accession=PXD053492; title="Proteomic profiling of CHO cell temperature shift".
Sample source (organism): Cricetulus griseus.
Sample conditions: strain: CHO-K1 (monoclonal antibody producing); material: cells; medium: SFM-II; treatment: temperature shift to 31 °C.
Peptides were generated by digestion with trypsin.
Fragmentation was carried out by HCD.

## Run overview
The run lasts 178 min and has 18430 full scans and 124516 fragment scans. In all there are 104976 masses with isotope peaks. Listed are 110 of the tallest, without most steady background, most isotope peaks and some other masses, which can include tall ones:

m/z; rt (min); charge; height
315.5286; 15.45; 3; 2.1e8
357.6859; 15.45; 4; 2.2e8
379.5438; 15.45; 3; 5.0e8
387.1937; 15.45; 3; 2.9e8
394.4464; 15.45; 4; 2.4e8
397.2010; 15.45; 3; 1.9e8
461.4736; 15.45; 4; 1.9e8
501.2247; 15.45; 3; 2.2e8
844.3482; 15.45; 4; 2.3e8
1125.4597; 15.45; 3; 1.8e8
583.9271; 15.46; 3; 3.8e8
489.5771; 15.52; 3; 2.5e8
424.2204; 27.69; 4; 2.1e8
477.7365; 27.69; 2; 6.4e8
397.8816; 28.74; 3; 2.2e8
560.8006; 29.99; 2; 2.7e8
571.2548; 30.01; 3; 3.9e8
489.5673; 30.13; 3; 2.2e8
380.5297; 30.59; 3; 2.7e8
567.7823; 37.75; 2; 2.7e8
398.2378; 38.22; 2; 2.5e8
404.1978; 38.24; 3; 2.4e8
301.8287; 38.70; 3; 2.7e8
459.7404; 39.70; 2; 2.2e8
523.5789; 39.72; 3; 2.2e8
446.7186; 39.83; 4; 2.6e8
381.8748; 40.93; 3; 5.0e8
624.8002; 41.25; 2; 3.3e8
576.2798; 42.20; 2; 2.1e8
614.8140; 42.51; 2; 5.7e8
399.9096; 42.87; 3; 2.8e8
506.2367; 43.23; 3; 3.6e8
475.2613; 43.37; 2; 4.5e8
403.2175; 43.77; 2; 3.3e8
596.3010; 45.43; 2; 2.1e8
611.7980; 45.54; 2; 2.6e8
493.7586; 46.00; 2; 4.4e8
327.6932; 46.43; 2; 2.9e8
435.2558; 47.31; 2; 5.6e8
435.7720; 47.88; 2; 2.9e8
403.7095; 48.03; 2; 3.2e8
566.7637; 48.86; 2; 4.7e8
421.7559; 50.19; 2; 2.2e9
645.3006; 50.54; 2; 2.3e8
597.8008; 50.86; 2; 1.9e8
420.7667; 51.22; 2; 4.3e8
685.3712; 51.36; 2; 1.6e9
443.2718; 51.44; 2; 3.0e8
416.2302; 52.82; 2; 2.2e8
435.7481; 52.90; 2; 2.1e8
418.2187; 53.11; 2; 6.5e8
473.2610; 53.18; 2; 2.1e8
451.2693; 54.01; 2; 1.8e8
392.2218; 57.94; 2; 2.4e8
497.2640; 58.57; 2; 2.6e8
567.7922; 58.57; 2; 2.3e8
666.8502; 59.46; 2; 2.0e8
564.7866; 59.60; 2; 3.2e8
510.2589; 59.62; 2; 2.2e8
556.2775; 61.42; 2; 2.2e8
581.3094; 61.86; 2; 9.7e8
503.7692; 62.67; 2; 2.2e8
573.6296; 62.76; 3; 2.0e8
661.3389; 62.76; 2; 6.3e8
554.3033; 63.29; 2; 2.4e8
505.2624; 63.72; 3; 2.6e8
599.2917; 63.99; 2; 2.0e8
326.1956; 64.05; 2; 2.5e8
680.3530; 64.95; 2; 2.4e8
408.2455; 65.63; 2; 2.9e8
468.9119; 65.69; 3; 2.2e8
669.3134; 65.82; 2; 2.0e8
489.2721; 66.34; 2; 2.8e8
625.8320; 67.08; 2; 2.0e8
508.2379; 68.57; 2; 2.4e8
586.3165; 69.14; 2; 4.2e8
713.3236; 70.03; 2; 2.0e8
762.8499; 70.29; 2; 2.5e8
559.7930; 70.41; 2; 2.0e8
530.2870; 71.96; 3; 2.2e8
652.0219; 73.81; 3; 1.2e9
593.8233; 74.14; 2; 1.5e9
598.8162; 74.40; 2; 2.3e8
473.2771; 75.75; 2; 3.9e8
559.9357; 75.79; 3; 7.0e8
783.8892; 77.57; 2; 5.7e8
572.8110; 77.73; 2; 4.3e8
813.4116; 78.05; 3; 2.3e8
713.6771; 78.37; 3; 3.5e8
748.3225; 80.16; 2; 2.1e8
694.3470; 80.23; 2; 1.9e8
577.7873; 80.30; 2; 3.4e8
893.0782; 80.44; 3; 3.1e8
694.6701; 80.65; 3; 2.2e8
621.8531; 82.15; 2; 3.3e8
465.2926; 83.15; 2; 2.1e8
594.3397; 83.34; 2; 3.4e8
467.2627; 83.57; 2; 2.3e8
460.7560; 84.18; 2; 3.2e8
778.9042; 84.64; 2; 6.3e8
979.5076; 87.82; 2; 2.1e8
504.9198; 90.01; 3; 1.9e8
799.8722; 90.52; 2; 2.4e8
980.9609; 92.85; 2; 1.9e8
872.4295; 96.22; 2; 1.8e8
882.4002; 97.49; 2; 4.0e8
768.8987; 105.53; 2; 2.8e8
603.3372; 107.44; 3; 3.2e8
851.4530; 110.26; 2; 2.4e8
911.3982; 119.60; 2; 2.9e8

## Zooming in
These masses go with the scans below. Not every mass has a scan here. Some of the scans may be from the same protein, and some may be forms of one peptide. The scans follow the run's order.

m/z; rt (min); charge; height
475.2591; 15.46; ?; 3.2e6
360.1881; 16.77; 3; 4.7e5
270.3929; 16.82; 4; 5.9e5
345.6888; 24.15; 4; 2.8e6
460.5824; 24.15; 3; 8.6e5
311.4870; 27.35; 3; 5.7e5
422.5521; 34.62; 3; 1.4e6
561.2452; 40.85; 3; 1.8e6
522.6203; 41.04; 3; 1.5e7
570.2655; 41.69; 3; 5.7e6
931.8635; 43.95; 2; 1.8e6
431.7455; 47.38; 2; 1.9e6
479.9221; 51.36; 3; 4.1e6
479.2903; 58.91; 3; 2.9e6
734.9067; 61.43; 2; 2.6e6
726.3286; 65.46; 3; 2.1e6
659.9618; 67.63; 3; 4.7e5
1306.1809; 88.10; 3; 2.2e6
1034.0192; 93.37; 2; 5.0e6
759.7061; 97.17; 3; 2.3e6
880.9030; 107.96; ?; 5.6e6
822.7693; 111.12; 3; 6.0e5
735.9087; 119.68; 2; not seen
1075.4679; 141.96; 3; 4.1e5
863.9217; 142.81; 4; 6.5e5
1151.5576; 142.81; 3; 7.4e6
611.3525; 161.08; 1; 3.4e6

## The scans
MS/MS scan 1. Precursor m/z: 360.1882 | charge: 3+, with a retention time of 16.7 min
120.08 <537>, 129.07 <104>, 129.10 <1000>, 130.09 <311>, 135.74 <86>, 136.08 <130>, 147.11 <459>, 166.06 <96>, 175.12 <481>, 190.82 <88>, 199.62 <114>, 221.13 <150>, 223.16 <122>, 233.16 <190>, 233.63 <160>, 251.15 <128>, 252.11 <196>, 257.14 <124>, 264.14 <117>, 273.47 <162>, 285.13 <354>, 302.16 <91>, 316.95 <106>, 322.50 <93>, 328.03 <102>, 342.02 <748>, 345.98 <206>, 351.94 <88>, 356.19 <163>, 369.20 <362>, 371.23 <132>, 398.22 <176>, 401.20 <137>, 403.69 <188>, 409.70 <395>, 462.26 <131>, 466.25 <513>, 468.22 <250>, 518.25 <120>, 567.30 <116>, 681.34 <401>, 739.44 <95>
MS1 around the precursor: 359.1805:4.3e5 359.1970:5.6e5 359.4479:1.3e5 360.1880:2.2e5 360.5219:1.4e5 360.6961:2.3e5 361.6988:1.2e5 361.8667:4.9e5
Best candidate: LFHNTPGHR, 0.99
Protein: Transducin beta-like protein 2 (Tbl2, A0A3L7HMJ0)
Peaks accounted for: 120.08 = imm F, 466.25 = y4, 175.12 = y1, 681.34 = y6, 409.70 = y7^2+, 369.20 = y3, 233.16 = a2, 398.22 = b3, 273.47 = y7^3+, 233.63 = y4^2+, 567.30 = y5

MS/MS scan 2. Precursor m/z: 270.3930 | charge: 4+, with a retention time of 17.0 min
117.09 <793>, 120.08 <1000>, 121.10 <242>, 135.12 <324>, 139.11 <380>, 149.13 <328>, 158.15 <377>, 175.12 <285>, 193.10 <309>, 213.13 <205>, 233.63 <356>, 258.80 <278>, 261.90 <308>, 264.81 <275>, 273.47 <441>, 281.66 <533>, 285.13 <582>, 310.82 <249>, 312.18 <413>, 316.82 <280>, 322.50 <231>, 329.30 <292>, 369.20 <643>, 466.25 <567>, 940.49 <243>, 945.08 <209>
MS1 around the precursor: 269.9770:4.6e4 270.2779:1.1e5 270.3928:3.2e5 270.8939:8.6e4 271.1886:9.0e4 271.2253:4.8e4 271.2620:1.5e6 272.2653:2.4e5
The same neutral mass as scan 1, in a different charge state and at about the same time. Recurring here: scan 1's y1, y3, y4, y4^2+ and y7^3+.
Best candidate: LFHNTPGHR, 0.99
Protein: Transducin beta-like protein 2 (Tbl2, A0A3L7HMJ0)
Peaks accounted for: 120.08 = imm F, 369.20 = y3, 466.25 = y4, 273.47 = y7^3+, 312.18 = y2, 233.63 = y4^2+, 175.12 = y1, 322.50 = y8^3+

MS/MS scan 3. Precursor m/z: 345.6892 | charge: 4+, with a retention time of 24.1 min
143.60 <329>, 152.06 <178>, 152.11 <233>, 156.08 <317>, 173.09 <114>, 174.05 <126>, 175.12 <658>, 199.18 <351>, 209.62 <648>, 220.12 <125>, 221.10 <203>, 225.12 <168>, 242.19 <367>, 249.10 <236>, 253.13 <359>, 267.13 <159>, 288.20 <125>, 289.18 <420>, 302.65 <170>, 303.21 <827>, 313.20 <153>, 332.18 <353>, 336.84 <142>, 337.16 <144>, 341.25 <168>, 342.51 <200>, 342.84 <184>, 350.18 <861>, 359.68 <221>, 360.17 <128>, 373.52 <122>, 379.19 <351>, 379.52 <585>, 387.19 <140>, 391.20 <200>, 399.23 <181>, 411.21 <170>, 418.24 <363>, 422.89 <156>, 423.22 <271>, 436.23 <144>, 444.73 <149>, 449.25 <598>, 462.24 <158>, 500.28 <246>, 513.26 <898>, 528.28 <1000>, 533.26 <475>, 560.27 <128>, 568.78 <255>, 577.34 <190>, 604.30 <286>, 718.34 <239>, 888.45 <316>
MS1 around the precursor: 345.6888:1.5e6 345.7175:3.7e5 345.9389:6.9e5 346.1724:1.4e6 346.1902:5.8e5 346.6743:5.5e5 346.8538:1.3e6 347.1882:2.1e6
Best candidate: LLQHGINADDKR, 0.99
Protein: Importin-9 isoform X1 (Ipo9, A0A9J7G467)
Peaks accounted for: 513.26 = y9^2+, 303.21 = y2, 175.12 = y1, 209.62 = y3^2+, 533.26 = y4, 418.24 = y3, 199.18 = a2, 143.60 = y2-17^2+, 888.45 = y8, 604.30 = y5, 568.78 = y10-17^2+, 718.34 = y6, 152.11 = y2^2+, 359.68 = y6^2+, 342.51 = y9^3+, 302.65 = y5^2+, 267.13 = y4^2+, 422.89 = y11^3+, 444.73 = y8^2+, 436.23 = int. LQHG

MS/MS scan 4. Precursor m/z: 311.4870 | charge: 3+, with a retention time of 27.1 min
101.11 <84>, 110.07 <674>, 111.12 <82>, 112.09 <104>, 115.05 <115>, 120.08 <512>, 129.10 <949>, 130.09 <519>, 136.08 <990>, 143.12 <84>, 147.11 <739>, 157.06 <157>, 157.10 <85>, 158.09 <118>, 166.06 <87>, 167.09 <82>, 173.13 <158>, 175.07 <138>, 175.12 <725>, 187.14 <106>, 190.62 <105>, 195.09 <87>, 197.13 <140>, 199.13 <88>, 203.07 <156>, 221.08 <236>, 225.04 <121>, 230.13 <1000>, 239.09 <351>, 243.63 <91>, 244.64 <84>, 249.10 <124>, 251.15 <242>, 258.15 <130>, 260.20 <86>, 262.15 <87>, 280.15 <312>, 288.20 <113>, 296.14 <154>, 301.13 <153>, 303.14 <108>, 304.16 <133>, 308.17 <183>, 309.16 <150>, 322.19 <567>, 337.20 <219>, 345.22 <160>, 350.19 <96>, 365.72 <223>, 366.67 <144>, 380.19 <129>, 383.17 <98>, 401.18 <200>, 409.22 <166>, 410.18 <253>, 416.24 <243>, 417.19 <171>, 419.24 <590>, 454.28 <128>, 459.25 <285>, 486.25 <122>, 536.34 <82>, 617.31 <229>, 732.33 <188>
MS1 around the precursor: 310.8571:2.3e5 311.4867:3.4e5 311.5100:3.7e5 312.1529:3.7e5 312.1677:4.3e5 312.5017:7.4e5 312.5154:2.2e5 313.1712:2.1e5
Best candidate: TVHADFSR, 0.55; alternatively none of these, 0.45
Protein: Protein KIAA0556 homolog isoform X1 (Katnip, A0A9J7GTK4), if the peptide is right
Peaks accounted for: 175.12 = y1, 110.07 = imm H, 120.08 = imm F, 732.33 = y6, 409.22 = b4, 173.13 = a2, 366.67 = y6^2+, 158.09 = y1-17, 112.09 = imm R-17, 262.15 = y2

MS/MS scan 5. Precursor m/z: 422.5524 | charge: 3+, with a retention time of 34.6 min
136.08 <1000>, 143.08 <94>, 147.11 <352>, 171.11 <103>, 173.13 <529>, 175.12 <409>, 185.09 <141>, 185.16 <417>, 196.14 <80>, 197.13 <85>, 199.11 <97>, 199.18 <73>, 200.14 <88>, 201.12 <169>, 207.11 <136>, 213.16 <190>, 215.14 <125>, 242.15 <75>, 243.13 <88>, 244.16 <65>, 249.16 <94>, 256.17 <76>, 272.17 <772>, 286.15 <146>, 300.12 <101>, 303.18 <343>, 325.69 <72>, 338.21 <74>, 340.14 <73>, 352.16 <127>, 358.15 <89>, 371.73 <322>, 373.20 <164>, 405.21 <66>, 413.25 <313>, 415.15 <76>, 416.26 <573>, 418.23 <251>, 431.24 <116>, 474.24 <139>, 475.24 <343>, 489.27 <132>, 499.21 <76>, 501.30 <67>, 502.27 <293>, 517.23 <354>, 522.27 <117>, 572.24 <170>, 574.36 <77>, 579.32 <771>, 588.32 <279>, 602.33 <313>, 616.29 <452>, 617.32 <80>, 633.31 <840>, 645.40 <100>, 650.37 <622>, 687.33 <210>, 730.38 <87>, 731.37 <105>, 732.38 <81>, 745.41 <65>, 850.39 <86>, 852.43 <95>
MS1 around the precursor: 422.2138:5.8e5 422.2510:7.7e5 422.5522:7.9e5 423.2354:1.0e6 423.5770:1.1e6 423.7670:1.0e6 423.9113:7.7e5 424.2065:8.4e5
Best candidate: KGESDVAYIQR, 0.99
Protein: Coiled-coil domain containing 137 (Ccdc137, A0A3L7H9Y5)
Peaks accounted for: 136.08 = imm Y, 579.32 = y4, 650.37 = y5, 416.26 = y3, 616.29 = b6, 175.12 = y1, 517.23 = b5, 303.18 = y2, 687.33 = b7, 286.15 = y2-17, 850.39 = b8, 499.21 = b5-18, 405.21 = int. YIQ

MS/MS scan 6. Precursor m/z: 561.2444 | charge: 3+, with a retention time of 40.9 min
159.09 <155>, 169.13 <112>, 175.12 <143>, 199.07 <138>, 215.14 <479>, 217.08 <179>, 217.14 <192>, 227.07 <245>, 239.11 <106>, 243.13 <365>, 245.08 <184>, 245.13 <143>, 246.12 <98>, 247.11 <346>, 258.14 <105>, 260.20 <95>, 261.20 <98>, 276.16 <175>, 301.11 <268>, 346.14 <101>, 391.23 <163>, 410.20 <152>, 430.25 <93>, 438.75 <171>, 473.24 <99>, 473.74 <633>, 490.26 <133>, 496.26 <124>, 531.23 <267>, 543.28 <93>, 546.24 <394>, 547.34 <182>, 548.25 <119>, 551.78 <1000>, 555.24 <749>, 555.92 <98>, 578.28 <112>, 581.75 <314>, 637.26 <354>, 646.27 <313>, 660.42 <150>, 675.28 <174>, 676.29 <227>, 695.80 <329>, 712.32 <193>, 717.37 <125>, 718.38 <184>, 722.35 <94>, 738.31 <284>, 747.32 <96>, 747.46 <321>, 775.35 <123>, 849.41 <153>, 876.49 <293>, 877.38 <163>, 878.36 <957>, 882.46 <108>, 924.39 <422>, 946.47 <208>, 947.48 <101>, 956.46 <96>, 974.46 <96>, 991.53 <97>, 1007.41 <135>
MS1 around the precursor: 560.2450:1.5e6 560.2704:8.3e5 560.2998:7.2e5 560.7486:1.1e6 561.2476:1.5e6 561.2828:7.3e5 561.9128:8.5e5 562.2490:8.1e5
Best candidate: QYVETHWC[Carbamidomethyl]SQSEK, 0.99
Protein: Importin-9 isoform X1 (Ipo9, A0A9J7G467)
Peaks accounted for: 555.24 = precursor-18^3+, 924.39 = y7, 637.26 = y10-18^2+, 695.80 = y11^2+, 581.75 = y9^2+, 646.27 = y10^2+, 738.31 = y6, 531.23 = y8^2+, 159.09 = imm W, 578.28 = y5, 258.14 = y2-18, 246.12 = y4^2+

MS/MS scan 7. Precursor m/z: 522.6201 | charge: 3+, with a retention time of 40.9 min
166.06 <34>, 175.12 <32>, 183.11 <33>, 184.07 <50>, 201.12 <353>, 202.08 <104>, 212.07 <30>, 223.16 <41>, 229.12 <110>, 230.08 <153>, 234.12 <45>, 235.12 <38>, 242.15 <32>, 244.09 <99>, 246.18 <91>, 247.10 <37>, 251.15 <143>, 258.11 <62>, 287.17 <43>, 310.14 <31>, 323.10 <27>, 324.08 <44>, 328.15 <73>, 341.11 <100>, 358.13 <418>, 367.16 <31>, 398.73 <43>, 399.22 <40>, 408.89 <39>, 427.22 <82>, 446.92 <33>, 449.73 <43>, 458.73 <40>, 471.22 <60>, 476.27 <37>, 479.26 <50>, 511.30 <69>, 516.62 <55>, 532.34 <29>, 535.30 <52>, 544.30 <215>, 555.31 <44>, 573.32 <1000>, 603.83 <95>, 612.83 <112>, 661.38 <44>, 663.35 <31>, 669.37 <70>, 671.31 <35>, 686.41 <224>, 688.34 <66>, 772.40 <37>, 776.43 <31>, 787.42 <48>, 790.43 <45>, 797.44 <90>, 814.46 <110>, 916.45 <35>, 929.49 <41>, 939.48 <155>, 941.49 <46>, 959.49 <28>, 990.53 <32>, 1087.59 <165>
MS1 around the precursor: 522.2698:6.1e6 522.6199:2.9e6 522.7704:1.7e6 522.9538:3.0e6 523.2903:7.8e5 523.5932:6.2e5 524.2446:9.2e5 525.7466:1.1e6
Best candidate: DLLHPSLEEEKKK, 0.50; alternatively DILHPSLEEEKKK, 0.50
These differ only by I and L, which have the same mass.
Protein: a variant or close relative of 40S ribosomal protein S27 (Rps27, A0A061IMX1)
Peaks accounted for (first sequence): 201.12 = a2, 544.30 = y9^2+, 1087.59 = y9, 612.83 = y10^2+, 229.12 = b2, 603.83 = y10-18^2+, 427.22 = int. PSLE, 669.37 = y11^2+, 516.62 = precursor-18^3+, 535.30 = y9-18^2+, 479.26 = b4, 790.43 = y6, 661.38 = y5, 408.89 = y10^3+, 990.53 = y8, 663.35 = b6, 776.43 = b7, 532.34 = y4
Further peaks fit a co-eluting peptide: NDQIPTEVK (2+, m/z 522.27): 230.08 = b2, 246.18 = y2, 358.13 = b3, 471.22 = b4, 573.32 = y5, 686.41 = y6, 814.46 = y7, 929.49 = y8

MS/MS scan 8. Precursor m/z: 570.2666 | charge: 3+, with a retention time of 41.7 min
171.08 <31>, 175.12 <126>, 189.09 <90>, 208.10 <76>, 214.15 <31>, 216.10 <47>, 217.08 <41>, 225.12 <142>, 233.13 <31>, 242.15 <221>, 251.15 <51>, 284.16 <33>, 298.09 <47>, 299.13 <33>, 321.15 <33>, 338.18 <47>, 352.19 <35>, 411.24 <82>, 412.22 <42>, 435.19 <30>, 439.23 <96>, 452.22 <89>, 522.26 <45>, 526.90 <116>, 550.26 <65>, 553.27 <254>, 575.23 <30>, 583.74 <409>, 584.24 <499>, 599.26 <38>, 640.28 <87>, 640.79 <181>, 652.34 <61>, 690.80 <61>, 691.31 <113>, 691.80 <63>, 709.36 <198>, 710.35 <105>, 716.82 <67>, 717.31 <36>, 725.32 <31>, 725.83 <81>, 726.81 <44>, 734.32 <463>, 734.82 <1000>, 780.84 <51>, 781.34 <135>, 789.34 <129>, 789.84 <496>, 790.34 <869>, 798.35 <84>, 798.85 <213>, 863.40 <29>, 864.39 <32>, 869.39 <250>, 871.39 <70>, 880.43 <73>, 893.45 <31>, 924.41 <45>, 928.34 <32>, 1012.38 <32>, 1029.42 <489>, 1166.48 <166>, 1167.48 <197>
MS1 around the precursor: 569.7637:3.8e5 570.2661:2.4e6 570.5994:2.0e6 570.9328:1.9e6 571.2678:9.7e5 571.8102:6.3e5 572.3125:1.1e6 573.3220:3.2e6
Best candidate: IQSTLHC[Carbamidomethyl]C[Carbamidomethyl]GVTNYR, 0.99
Protein: Tetraspanin (Tspan6, G3H5Y9)
Peaks accounted for: 790.34 = y13-17^2+ isotope, 584.24 = y9^2+ isotope, 789.84 = y13-17^2+, 1029.42 = y8, 734.32 = y12^2+, 583.74 = y9^2+, 553.27 = y4, 869.39 = y7, 242.15 = b2, 709.36 = y6, 1167.48 = y9 isotope, 1166.48 = y9, 225.12 = b2-17, 789.34 = y13-18^2+, 175.12 = y1, 439.23 = int. STLH, 189.09 = int. ST, 452.22 = y3, 640.28 = y10^2+, 798.35 = y13^2+, 690.80 = y11^2+, 652.34 = y5, 251.15 = int. LH, 216.10 = int. QS, 298.09 = int. HC[Carbamidomethyl], 338.18 = y2, 412.22 = b4-18, 352.19 = int. TLH, 321.15 = y2-17, 1012.38 = y8-17, 725.32 = y12-18^2+, 171.08 = int. ST-18, 214.15 = a2, 575.23 = y9-17^2+

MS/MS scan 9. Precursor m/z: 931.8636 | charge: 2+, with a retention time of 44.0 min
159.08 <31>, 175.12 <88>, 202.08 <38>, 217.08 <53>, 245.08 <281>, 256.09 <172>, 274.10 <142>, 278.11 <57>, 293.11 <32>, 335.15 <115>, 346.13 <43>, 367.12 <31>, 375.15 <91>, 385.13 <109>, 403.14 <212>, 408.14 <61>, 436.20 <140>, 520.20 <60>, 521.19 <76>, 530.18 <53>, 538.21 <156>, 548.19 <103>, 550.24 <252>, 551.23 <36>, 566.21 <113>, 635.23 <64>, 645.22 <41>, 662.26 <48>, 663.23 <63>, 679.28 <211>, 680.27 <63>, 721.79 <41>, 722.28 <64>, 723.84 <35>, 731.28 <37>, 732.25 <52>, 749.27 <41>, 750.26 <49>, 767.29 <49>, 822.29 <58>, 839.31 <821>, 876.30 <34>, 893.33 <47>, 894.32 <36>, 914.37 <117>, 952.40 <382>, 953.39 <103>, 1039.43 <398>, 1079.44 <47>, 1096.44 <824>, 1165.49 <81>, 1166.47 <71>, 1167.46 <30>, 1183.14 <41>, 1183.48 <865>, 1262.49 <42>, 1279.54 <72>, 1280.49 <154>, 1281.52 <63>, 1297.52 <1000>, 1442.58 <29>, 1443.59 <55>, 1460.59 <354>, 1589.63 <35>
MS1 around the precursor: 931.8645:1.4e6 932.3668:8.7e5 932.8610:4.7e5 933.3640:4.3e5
Best candidate: GTDEYNSGSIC[Carbamidomethyl]ENTC[Carbamidomethyl]R, 0.99
Protein: Glucosidase 2 subunit beta (I79_005851, G3H697)
Peaks accounted for: 1297.52 = y11, 1183.48 = y10, 1096.44 = y9, 839.31 = y6, 1039.43 = y8, 952.40 = y7, 1460.59 = y12, 245.08 = int. DE, 550.24 = y4, 403.14 = b4, 679.28 = y5, 256.09 = b3-18, 538.21 = a5, 1280.49 = y11-17, 274.10 = b3, 436.20 = y3, 335.15 = y2, 566.21 = b5, 385.13 = b4-18, 548.19 = b5-18, 375.15 = a4, 175.12 = y1, 722.28 = y12-17^2+, 663.23 = b6-17, 408.14 = int. DEY, 278.11 = int. YN, 217.08 = int. TD, 767.29 = b7, 662.26 = y5-17, 893.33 = b9-18, 721.79 = y12-18^2+, 749.27 = b7-18, 202.08 = int. NS, 1589.63 = y13, 293.11 = int. EY, 159.08 = b2, 1442.58 = y12-18

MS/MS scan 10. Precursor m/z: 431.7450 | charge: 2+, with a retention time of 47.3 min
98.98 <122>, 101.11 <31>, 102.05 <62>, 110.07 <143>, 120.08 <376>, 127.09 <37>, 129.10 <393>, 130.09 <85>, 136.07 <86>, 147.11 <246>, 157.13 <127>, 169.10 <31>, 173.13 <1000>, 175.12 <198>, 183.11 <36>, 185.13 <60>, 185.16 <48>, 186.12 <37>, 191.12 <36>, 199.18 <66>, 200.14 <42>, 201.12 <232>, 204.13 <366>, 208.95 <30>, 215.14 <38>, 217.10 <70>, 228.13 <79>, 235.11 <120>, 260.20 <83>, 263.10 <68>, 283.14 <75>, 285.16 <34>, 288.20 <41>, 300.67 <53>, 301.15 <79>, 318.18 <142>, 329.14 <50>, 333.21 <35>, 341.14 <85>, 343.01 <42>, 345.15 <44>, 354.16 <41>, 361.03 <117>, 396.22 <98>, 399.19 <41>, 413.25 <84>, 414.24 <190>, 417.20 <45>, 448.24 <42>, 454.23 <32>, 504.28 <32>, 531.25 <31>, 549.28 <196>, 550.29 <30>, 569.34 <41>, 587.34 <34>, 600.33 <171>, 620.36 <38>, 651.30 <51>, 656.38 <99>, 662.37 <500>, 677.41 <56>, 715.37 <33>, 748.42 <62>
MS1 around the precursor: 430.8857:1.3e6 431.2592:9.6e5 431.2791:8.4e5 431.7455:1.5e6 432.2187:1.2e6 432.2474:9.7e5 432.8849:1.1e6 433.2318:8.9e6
Best candidate: SIITDSVK, 0.98
Protein: Importin-9 isoform X1 (Ipo9, A0A9J7G467)
Peaks accounted for: 173.13 = a2, 662.37 = y6, 129.10 = y1-18, 147.11 = y1, 201.12 = b2, 549.28 = y5, 130.09 = y1-17, 417.20 = int. ITDS, 448.24 = y4, 183.11 = b2-18, 333.21 = y3, 101.11 = imm K

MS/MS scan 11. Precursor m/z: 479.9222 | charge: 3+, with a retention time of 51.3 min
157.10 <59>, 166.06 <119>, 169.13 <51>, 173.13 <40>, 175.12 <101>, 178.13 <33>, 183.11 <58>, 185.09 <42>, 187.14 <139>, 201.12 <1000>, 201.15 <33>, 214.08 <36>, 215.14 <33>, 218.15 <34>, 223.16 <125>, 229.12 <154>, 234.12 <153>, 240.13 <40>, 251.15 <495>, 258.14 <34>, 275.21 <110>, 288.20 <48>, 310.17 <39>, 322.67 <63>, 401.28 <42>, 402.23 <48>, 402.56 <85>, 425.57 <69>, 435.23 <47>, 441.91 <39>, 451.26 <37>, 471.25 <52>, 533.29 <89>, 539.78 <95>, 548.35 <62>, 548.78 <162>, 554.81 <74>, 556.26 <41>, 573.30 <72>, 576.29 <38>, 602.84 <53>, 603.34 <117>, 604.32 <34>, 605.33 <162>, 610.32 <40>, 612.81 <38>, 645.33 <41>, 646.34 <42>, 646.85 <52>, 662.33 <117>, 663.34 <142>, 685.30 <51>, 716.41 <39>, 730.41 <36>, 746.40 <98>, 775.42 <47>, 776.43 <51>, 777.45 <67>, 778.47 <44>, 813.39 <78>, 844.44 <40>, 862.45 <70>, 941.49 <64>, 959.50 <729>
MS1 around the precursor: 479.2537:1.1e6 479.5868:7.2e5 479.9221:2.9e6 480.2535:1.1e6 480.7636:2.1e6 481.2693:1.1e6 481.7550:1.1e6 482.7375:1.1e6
Best candidate: DLLHPSLEEEKK, 0.50; alternatively DILHPSLEEEKK, 0.50
These differ only by I and L, which have the same mass.
Protein: a variant or close relative of 40S ribosomal protein S27 (Rps27, A0A061IMX1)
Peaks accounted for (first sequence): 201.12 = a2, 959.50 = y8, 251.15 = int. LH, 548.78 = y9^2+, 605.33 = y10^2+, 229.12 = b2, 223.16 = int. LH-28, 662.33 = y5, 275.21 = y2, 539.78 = y9-18^2+, 533.29 = y4, 862.45 = y7, 941.49 = y8-18, 322.67 = y5-18^2+, 157.10 = int. PS-28, 471.25 = y8-18^2+, 776.43 = b7, 685.30 = int. PSLEEE, 435.23 = int. LHPS, 775.42 = y6, 185.09 = int. PS, 556.26 = int. PSLEE, 645.33 = b6-18, 240.13 = b4^2+, 844.44 = y7-18, 258.14 = y4-18^2+

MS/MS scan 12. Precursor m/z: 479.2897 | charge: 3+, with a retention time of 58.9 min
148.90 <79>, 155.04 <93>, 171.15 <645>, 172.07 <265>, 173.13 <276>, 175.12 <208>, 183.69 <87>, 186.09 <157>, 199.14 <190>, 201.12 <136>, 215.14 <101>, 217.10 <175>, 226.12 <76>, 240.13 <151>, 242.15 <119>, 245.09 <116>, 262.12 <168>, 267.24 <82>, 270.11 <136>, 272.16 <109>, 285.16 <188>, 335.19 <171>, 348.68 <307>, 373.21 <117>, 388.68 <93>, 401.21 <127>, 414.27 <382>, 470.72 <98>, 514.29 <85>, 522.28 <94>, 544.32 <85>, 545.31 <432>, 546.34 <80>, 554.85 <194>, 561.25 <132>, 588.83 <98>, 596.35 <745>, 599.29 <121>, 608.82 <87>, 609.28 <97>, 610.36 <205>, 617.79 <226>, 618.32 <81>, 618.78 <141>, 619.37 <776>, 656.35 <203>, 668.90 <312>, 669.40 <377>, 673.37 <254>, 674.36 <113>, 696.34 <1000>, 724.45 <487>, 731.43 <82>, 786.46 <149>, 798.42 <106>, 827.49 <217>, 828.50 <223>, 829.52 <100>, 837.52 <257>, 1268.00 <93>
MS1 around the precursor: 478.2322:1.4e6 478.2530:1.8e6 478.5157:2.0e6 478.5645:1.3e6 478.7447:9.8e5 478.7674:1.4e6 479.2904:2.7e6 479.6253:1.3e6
Best candidate: VVESALIKPINPR, 0.99
Protein: Vitamin K-dependent protein S (Pros1, A0A8C2LN33)
Peaks accounted for: 619.37 = y11^2+, 596.35 = y5, 171.15 = a2, 724.45 = y6, 668.90 = y12^2+, 837.52 = y7, 175.12 = y1, 610.36 = y11-18^2+, 554.85 = y10^2+, 199.14 = b2, 401.21 = int. ESAL, 272.16 = int. SAL

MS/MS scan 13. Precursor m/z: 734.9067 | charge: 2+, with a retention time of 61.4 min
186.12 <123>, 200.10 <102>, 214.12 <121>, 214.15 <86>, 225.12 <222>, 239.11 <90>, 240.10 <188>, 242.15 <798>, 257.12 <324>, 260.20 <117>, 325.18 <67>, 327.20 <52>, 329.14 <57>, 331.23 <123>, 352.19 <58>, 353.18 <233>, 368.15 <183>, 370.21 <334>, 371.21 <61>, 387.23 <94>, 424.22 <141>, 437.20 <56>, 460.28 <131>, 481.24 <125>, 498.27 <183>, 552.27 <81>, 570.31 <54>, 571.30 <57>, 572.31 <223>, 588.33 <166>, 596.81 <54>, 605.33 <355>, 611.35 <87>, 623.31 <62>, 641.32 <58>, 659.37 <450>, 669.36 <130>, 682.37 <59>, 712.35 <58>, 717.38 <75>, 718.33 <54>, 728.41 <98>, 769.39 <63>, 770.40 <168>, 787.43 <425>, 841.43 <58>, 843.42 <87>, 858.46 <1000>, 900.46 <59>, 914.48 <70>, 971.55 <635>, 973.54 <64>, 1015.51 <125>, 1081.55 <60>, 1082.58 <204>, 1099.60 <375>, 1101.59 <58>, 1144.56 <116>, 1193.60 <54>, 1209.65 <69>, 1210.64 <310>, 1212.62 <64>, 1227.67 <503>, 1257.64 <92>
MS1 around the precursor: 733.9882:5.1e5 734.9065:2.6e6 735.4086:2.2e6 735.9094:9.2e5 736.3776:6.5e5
Best candidate: LQQQLAQAQEALK, 0.99
Protein: Transducin beta-like protein 2 (Tbl2, A0A3L7HMJ0)
Peaks accounted for: 858.46 = y8, 242.15 = b2, 971.55 = y9, 1227.67 = y11, 659.37 = y6, 787.43 = y7, 1099.60 = y10, 605.33 = y11-18^2+, 370.21 = b3, 257.12 = int. QQ, 1210.64 = y11-17, 353.18 = b3-17, 225.12 = b2-17, 1082.58 = y10-17, 498.27 = b4, 770.40 = y7-17, 588.33 = y5, 460.28 = y4, 669.36 = y12-18^2+, 481.24 = b4-17, 331.23 = y3, 260.20 = y2, 200.10 = int. AQ, 611.35 = b5, 214.15 = a2, 1209.65 = y11-18, 352.19 = b3-18, 329.14 = int. AQE

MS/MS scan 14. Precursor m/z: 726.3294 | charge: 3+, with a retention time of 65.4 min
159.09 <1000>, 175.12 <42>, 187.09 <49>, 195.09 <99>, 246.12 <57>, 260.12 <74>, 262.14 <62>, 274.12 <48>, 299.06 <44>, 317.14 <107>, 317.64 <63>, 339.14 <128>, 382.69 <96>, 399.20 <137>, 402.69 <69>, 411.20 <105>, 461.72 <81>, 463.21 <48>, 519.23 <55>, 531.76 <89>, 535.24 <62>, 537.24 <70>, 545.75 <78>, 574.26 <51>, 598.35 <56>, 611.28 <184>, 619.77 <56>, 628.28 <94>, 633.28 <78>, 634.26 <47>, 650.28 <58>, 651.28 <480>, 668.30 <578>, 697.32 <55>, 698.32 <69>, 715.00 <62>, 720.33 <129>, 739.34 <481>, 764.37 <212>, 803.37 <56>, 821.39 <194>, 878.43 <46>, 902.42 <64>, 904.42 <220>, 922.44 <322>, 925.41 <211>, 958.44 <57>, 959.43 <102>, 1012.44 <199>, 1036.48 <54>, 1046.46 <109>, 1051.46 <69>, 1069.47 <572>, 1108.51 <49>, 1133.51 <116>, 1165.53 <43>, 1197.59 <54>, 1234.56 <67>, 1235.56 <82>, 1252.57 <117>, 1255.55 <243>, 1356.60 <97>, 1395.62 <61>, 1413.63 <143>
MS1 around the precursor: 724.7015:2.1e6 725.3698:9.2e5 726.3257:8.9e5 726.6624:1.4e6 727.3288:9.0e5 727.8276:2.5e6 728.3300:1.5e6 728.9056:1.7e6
Best candidate: HGGSPTNLGTWGSWAGPDHDK, 0.99
Protein: Glucosidase 2 subunit beta (I79_005851, G3H697)
Peaks accounted for: 159.09 = imm W, 668.30 = y6, 1069.47 = y10, 739.34 = y7, 651.28 = b7, 922.44 = b10, 1255.55 = y11, 904.42 = b10-18, 764.37 = b8, 925.41 = y8, 1012.44 = y9, 821.39 = b9, 611.28 = y5, 1413.63 = y13, 399.20 = y3, 720.33 = precursor-18^3+, 339.14 = b4, 1252.57 = b13, 317.14 = b7-18^2+, 411.20 = b9^2+, 195.09 = b2, 1356.60 = y12, 382.69 = b8^2+, 628.28 = y11^2+, 1235.56 = b13-18 isotope, 461.72 = b10^2+, 633.28 = b7-18, 545.75 = b11-18^2+, 260.12 = b6-18^2+, 537.24 = b6, 402.69 = b9-17^2+, 1051.46 = y10-18, 1234.56 = b13-18, 535.24 = y10^2+, 262.14 = y2, 1395.62 = y13-18, 650.28 = y6-18, 958.44 = b19^2+, 246.12 = int. SW-28, 619.77 = y11-17^2+, 803.37 = b9-18, 519.23 = b6-18, 574.26 = b12-18^2+, 1108.51 = b11, 274.12 = int. SW, 463.21 = y8^2+, 634.26 = b7-17, 1165.53 = b12

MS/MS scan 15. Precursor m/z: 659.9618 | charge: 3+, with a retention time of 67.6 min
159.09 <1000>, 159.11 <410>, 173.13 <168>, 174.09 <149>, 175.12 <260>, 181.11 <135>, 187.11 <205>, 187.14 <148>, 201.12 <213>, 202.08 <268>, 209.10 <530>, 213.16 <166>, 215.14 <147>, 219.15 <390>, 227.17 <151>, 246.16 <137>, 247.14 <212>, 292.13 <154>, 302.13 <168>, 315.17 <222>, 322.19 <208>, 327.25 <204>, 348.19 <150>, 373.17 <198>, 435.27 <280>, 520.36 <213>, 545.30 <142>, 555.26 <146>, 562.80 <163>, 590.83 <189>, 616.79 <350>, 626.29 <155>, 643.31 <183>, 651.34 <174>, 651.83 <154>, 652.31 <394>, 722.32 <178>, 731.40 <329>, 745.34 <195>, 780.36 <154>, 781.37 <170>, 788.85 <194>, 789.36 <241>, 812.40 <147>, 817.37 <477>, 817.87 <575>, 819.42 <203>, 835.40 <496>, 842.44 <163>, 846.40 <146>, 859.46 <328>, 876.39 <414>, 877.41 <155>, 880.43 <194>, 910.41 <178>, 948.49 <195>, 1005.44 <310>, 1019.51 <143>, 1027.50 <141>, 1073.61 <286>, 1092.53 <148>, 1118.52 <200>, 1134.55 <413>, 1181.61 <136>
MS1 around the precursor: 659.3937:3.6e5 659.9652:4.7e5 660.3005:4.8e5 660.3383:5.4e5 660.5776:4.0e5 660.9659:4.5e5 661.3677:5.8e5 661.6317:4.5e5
Best candidate: GTWGSWAGPDHDKFSAMK, 0.70; alternatively none of these, 0.30
Protein: Glucosidase 2 subunit beta (I79_005851, G3H697), if the peptide is right
Peaks accounted for: 159.09 = imm W, 817.87 = y15^2+ isotope, 817.37 = y15^2+, 652.31 = y12^2+, 616.79 = y11^2+, 745.34 = y13^2+, 788.85 = y14^2+, 643.31 = y12-18^2+, 910.41 = y16^2+

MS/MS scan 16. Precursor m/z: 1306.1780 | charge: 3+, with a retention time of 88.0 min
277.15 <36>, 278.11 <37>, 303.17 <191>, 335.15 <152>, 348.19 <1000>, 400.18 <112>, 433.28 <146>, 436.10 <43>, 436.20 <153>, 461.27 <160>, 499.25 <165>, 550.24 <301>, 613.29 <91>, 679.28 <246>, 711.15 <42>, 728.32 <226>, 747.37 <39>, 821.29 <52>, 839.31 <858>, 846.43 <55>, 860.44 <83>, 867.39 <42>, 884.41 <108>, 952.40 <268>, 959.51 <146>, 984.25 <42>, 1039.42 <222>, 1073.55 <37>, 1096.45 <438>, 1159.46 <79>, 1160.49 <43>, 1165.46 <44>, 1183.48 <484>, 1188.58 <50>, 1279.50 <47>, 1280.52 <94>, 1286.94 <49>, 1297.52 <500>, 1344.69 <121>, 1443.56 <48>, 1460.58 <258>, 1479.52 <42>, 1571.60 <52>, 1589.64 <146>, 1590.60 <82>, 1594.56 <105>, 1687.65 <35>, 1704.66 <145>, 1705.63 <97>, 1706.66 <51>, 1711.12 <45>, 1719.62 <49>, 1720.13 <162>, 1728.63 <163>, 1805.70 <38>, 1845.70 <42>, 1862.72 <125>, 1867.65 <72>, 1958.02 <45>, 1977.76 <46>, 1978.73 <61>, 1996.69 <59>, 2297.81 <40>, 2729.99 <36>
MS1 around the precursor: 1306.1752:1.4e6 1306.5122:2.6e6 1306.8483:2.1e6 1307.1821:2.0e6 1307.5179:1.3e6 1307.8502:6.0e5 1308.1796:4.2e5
Relative to scan 9, this peptide measures about 2053.80 Da heavier. The peaks in common include that scan's y6, y7, y8, y9, y10, y11, y12 and y13.
Best candidate: ALYIPSSQVNDGVC[Carbamidomethyl]DC[Carbamidomethyl]C[Carbamidomethyl]DGTDEYNSGSIC[Carbamidomethyl]ENTC[Carbamidomethyl]R, 0.99
Protein: Glucosidase 2 subunit beta (I79_005851, G3H697)
Peaks accounted for: 348.19 = b3, 839.31 = y6, 1297.52 = y11, 1183.48 = y10, 1096.45 = y9, 550.24 = y4, 952.40 = y7, 1460.58 = y12, 679.28 = y5, 1039.42 = y8, 499.25 = int. PSSQV, 1728.63 = y30^2+, 1720.13 = y30-17^2+, 461.27 = b4, 436.20 = y3, 335.15 = y2, 959.51 = b9, 1589.64 = y13, 433.28 = a4, 1704.66 = y14, 1862.72 = y16, 1344.69 = b13, 400.18 = int. PSSQ, 613.29 = int. PSSQVN, 860.44 = b8, 821.29 = y6-18, 1188.58 = b11, 1286.94 = y21^2+, 1719.62 = y30-18^2+, 1443.56 = y12-17, 1279.50 = y11-18, 1977.76 = y17, 1165.46 = y10-18, 436.10 = int. C[Carbamidomethyl]DC[Carbamidomethyl], 1479.52 = y25^2+, 1845.70 = y16-17, 2297.81 = y19, 1805.70 = y15, 278.11 = int. YN, 1073.55 = b10, 277.15 = int. LY

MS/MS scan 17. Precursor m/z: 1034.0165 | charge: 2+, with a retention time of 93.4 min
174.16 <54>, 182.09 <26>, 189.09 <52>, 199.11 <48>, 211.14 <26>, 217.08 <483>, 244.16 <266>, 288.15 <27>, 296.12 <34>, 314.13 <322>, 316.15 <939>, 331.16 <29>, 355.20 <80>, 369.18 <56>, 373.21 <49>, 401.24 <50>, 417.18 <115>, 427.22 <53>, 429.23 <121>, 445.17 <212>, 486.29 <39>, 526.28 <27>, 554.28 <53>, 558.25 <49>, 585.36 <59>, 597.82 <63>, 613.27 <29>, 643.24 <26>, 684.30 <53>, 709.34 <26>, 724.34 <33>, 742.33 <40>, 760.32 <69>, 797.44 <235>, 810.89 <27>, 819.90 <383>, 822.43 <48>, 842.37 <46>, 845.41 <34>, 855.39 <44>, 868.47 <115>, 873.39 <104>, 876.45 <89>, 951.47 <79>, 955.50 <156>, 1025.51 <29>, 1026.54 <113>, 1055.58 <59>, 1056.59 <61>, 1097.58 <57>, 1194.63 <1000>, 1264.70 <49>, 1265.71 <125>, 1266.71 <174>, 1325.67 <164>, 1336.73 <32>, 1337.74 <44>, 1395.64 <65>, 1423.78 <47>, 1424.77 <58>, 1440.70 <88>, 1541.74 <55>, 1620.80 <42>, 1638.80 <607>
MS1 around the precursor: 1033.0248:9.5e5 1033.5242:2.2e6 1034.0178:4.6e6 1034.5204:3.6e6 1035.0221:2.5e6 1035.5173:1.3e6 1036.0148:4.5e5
Best candidate: SEVLPTDMPAASAPDVIEPK, 0.99
Protein: Glucosidase 2 subunit beta (I79_005851, G3H697)
Peaks accounted for: 1194.63 = y12, 316.15 = b3, 1638.80 = y16, 217.08 = b2, 819.90 = y16^2+, 314.13 = int. PTD, 244.16 = y2, 797.44 = y7, 445.17 = int. PTDM, 1325.67 = y13, 955.50 = y9, 429.23 = b4, 868.47 = y8, 1026.54 = y10, 873.39 = b8, 876.45 = y17^2+, 1440.70 = y14, 355.20 = y3-18, 597.82 = y12^2+, 585.36 = y5, 1097.58 = y11, 1541.74 = y15, 427.22 = int. LPTD, 554.28 = int. PDVIE, 189.09 = a2, 401.24 = a4, 373.21 = y3, 199.11 = int. PT, 855.39 = b8-18, 1620.80 = y16-18, 486.29 = y4, 845.41 = a8, 296.12 = int. PTD-18, 724.34 = b7-18, 613.27 = int. PTDMPA, 1025.51 = precursor-17^2+, 810.89 = y16-18^2+, 526.28 = b5, 288.15 = a3, 211.14 = int. LP

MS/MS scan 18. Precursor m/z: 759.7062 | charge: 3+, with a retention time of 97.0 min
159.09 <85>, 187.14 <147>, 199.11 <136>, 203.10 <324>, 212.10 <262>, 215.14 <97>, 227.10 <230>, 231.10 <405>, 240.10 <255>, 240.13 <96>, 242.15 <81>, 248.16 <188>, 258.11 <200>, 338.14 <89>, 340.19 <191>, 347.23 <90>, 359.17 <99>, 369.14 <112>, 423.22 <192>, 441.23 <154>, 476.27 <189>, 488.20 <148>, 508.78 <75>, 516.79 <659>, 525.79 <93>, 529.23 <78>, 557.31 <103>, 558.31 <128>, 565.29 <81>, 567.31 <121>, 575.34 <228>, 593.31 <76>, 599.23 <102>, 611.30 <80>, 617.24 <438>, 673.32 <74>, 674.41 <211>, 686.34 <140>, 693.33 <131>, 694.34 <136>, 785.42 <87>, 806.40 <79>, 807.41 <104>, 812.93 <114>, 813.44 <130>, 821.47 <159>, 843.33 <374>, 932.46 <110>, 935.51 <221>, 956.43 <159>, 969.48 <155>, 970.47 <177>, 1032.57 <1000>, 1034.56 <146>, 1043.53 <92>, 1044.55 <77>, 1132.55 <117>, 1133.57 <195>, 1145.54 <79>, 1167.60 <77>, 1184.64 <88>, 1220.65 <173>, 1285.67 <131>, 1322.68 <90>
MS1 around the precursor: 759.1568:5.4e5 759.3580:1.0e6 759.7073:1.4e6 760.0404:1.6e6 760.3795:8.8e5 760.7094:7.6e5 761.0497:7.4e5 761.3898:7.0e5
Best candidate: TEEQEPELTSTPNFVVEVTK, 0.99
Protein: Complement component 1 Q subcomponent-binding protein, mitochondrial (C1qbp, A0A3L7GNH2)
Peaks accounted for: 1032.57 = y9, 516.79 = y9^2+, 617.24 = b5, 231.10 = b2, 843.33 = b7, 203.10 = a2, 212.10 = int. PN, 240.10 = int. EQ-18, 227.10 = int. EP, 575.34 = y5, 935.51 = y8, 674.41 = y6, 258.11 = int. EQ, 340.19 = int. PEL, 476.27 = y4, 248.16 = y2, 1220.65 = y11, 821.47 = y7, 956.43 = b8, 441.23 = int. PELT, 488.20 = b4, 187.14 = int. LT-28, 686.34 = int. PNFVVE, 199.11 = int. TP, 558.31 = y5-17, 567.31 = y10^2+, 557.31 = int. PNFVV, 599.23 = b5-18, 359.17 = int. PNF, 215.14 = int. LT, 347.23 = y3

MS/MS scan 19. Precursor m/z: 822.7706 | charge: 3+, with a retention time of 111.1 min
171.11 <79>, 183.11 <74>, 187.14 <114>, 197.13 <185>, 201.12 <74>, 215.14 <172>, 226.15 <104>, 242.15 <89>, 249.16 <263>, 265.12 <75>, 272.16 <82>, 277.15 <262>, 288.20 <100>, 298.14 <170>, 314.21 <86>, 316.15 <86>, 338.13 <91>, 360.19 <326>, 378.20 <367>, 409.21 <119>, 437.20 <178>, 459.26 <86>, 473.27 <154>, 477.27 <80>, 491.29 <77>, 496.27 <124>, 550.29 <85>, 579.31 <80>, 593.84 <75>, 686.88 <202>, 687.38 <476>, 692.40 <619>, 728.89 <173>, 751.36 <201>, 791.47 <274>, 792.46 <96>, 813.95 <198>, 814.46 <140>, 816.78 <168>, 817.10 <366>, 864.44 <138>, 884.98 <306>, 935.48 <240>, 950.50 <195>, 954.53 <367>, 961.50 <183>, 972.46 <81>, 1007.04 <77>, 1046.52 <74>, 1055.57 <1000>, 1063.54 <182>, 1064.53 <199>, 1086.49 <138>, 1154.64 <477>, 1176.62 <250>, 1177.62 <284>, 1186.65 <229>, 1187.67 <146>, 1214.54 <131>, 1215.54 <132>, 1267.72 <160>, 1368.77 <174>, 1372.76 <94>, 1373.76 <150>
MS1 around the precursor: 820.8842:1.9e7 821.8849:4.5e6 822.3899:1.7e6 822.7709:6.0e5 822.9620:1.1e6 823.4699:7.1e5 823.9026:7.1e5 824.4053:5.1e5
Best candidate: QPEVLMPELGSVPKPSDFQVLR, 0.90
Protein: GDH/6PGL endoplasmic bifunctional protein (H6pd, A0A9J7JB88)
Peaks accounted for: 817.10 = precursor-17^3+, 884.98 = y16^2+, 1186.65 = y10, 686.88 = y12^2+, 950.50 = y17^2+, 961.50 = y8, 437.20 = b4-17, 816.78 = precursor-18^3+, 1267.72 = y11-18, 1373.76 = y12 isotope, 864.44 = y7, 288.20 = y2, 1372.76 = y12, 338.13 = b3-17, 550.29 = b5-17, 1007.04 = y18^2+, 593.84 = y10^2+
Further peaks fit a co-eluting peptide: LYTLVTYVPVTTFK (2+, m/z 822.96): 277.15 = b2, 378.20 = b3, 491.29 = b4, 496.27 = y4, 692.40 = y6, 791.47 = y7, 954.53 = y8, 1055.57 = y9, 1154.64 = y10, 1368.77 = y12

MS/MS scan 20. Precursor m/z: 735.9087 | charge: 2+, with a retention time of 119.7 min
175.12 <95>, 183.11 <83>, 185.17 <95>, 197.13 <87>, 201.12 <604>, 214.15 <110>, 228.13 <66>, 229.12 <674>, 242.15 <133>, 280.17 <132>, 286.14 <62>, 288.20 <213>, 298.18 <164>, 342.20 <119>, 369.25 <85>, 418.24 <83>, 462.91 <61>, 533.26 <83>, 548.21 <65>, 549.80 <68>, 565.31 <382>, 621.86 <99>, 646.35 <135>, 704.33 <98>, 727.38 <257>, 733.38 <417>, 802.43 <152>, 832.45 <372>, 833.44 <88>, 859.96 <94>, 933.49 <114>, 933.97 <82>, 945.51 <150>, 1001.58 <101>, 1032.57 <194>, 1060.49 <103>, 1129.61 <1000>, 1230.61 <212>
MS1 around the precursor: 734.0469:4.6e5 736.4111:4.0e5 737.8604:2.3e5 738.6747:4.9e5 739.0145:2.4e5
Best candidate: DILPSLVSLDVSGR, 0.99
Protein: Protein zyg-11 homolog B isoform X2 (Zyg11b, A0A8C2QJ73)
Peaks accounted for: 1129.61 = y11, 229.12 = b2, 201.12 = a2, 733.38 = y7, 565.31 = y11^2+, 832.45 = y8, 1032.57 = y10, 298.18 = int. LPS, 646.35 = y6, 280.17 = int. LPS-18, 342.20 = b3, 621.86 = y12^2+, 175.12 = y1, 418.24 = y4, 533.26 = y5

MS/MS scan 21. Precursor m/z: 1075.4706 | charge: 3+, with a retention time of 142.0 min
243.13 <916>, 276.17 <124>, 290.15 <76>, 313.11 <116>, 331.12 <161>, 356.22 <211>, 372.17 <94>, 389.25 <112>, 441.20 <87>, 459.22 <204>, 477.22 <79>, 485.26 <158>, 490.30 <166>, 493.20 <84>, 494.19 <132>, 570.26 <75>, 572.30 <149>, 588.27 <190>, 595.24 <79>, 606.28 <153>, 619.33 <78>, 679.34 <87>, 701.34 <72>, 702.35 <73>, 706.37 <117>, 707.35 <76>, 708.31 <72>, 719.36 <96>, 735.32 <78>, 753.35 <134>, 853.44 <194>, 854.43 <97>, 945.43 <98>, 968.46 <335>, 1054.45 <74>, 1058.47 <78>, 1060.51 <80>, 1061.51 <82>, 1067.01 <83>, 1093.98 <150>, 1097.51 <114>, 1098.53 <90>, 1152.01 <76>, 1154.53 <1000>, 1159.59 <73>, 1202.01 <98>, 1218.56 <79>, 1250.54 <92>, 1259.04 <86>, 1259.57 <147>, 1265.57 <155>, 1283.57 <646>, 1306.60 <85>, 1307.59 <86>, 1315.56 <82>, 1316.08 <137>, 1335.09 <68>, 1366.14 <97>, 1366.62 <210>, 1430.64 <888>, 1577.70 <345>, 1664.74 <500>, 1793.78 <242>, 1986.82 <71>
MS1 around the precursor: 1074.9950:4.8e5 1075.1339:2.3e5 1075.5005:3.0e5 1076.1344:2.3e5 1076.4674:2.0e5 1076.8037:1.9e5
Best candidate: DTNYTLNTDSLDW[Dioxidation]ALYDHLM[Oxidation]DFLEDR, 0.35; alternatively none of these, 0.65
Protein: Complement component 1 Q subcomponent-binding protein, mitochondrial (C1qbp, A0A3L7GNH2), if the peptide is right
Peaks accounted for: 331.12 = b3, 1093.98 = y17^2+, 494.19 = b4, 313.11 = b3-18, 1202.01 = y19^2+, 1366.14 = y22^2+, 1250.54 = y20-17^2+, 679.34 = y5, 1259.04 = y20^2+, 1306.60 = y21-18^2+, 595.24 = b5, 735.32 = y11^2+, 290.15 = y2, 708.31 = b6, 1986.82 = y15

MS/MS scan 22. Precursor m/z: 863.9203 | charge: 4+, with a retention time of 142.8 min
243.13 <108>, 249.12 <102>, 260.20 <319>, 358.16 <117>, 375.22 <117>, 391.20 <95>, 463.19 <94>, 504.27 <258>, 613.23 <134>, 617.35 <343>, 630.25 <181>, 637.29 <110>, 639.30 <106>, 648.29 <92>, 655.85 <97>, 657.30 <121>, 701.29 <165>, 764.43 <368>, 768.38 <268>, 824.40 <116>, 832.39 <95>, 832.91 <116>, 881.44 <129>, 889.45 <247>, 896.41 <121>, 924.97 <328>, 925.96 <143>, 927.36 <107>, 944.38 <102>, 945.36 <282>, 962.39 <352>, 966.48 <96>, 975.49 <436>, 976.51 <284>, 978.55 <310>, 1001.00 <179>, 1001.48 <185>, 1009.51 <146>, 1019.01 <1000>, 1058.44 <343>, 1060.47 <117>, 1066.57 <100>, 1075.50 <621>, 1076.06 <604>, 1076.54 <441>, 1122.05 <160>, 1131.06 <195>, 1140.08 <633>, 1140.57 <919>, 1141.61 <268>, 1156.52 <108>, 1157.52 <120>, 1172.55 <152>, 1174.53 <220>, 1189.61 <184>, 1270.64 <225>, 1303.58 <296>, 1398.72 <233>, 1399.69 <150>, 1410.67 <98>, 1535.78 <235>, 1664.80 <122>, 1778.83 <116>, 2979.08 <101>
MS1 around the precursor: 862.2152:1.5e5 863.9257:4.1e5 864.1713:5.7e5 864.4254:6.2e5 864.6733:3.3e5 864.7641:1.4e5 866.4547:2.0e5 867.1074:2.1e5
Best candidate: GVDNNFADELVELSTALEHQEYITFLEDLK, 0.99
Protein: Complement component 1 Q subcomponent-binding protein, mitochondrial (C1qbp, A0A3L7GNH2)
Peaks accounted for: 1019.01 = y17^2+, 1140.08 = y19^2+, 975.49 = y16^2+, 764.43 = y6, 962.39 = b9, 1058.44 = b10-17, 617.35 = y5, 924.97 = y15^2+, 260.20 = y2, 978.55 = y8, 1303.58 = b12, 945.36 = b9-17, 1141.61 = y9, 768.38 = y12^2+, 504.27 = y4, 889.45 = y14^2+, 1535.78 = y12, 1398.72 = y11, 1270.64 = y10, 1174.53 = b11, 1131.06 = y19-18^2+, 1189.61 = y20^2+, 630.25 = b6-17, 701.29 = b7-17, 1664.80 = y13, 1157.52 = b11-17, 375.22 = y3, 358.16 = int. DEL, 832.91 = y13^2+, 824.40 = y13-17^2+, 1156.52 = b21^2+, 243.13 = int. EL, 249.12 = int. TF, 944.38 = b9-18, 1066.57 = y18-18^2+, 966.48 = y16-18^2+

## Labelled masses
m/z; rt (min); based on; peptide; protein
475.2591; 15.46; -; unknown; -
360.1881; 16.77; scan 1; LFHNTPGHR; Tbl2
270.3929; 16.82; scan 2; LFHNTPGHR; Tbl2
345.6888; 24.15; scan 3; LLQHGINADDKR; Ipo9
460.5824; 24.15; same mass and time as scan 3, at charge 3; LLQHGINADDKR; Ipo9
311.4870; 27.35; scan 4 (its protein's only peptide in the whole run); TVHADFSR (uncertain); Katnip, if the peptide is right (rests on one peptide)
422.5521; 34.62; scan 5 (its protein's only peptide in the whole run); KGESDVAYIQR; Ccdc137 (rests on one peptide)
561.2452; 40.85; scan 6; QYVETHWC[Carbamidomethyl]SQSEK; Ipo9
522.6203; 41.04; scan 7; DLLHPSLEEEKKK (I or L uncertain); a variant or close relative of Rps27
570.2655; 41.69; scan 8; IQSTLHC[Carbamidomethyl]C[Carbamidomethyl]GVTNYR; Tspan6
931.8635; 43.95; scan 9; GTDEYNSGSIC[Carbamidomethyl]ENTC[Carbamidomethyl]R; Glucosidase 2 subunit beta (G3H697)
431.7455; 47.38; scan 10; SIITDSVK; Ipo9
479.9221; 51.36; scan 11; DLLHPSLEEEKK (I or L uncertain); a variant or close relative of Rps27
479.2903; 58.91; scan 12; VVESALIKPINPR; Pros1
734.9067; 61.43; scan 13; LQQQLAQAQEALK; Tbl2
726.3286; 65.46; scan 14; HGGSPTNLGTWGSWAGPDHDK; Glucosidase 2 subunit beta (G3H697)
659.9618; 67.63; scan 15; GTWGSWAGPDHDKFSAMK (uncertain); Glucosidase 2 subunit beta (G3H697), if the peptide is right
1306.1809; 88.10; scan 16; ALYIPSSQVNDGVC[Carbamidomethyl]DC[Carbamidomethyl]C[Carbamidomethyl]DGTDEYNSGSIC[Carbamidomethyl]ENTC[Carbamidomethyl]R; Glucosidase 2 subunit beta (G3H697)
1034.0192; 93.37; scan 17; SEVLPTDMPAASAPDVIEPK; Glucosidase 2 subunit beta (G3H697)
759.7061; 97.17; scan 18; TEEQEPELTSTPNFVVEVTK; C1qbp
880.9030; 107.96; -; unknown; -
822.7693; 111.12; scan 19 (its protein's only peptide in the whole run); QPEVLMPELGSVPKPSDFQVLR; H6pd (rests on one peptide)
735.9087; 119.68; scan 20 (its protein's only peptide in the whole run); DILPSLVSLDVSGR; Zyg11b (rests on one peptide)
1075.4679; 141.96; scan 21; DTNYTLNTDSLDW[Dioxidation]ALYDHLM[Oxidation]DFLEDR (only a guess); C1qbp, if the peptide is right
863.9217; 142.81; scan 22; GVDNNFADELVELSTALEHQEYITFLEDLK; C1qbp
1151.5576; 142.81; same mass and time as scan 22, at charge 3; GVDNNFADELVELSTALEHQEYITFLEDLK; C1qbp
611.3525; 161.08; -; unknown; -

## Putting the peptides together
- Scans 1, 2 and 13: 2 peptides of Transducin beta-like protein 2 (Tbl2, A0A3L7HMJ0). These scans cover residues 394-402 and 424-436 of its 443 residues.
- Scans 3, 6 and 10: 3 peptides of Importin-9 isoform X1 (Ipo9, A0A9J7G467). These scans cover residues 83-95, 459-466 and 866-877 of its 1042 residues.
- Scans 7 and 11: 2 peptides of 40S ribosomal protein S27 (Rps27, A0A061IMX1) or of its close relatives.
- Scans 9, 14, 16 and 17: 4 peptides of Glucosidase 2 subunit beta (I79_005851, G3H697). These scans cover residues 84-117, 282-301 and 467-487 of its 556 residues. Scan 15 may belong here too.
- Scans 18 and 22: 2 peptides of Complement component 1 Q subcomponent-binding protein, mitochondrial (C1qbp, A0A3L7GNH2). These scans cover residues 154-173 and 243-272 of its 278 residues. Scan 21 may belong here too.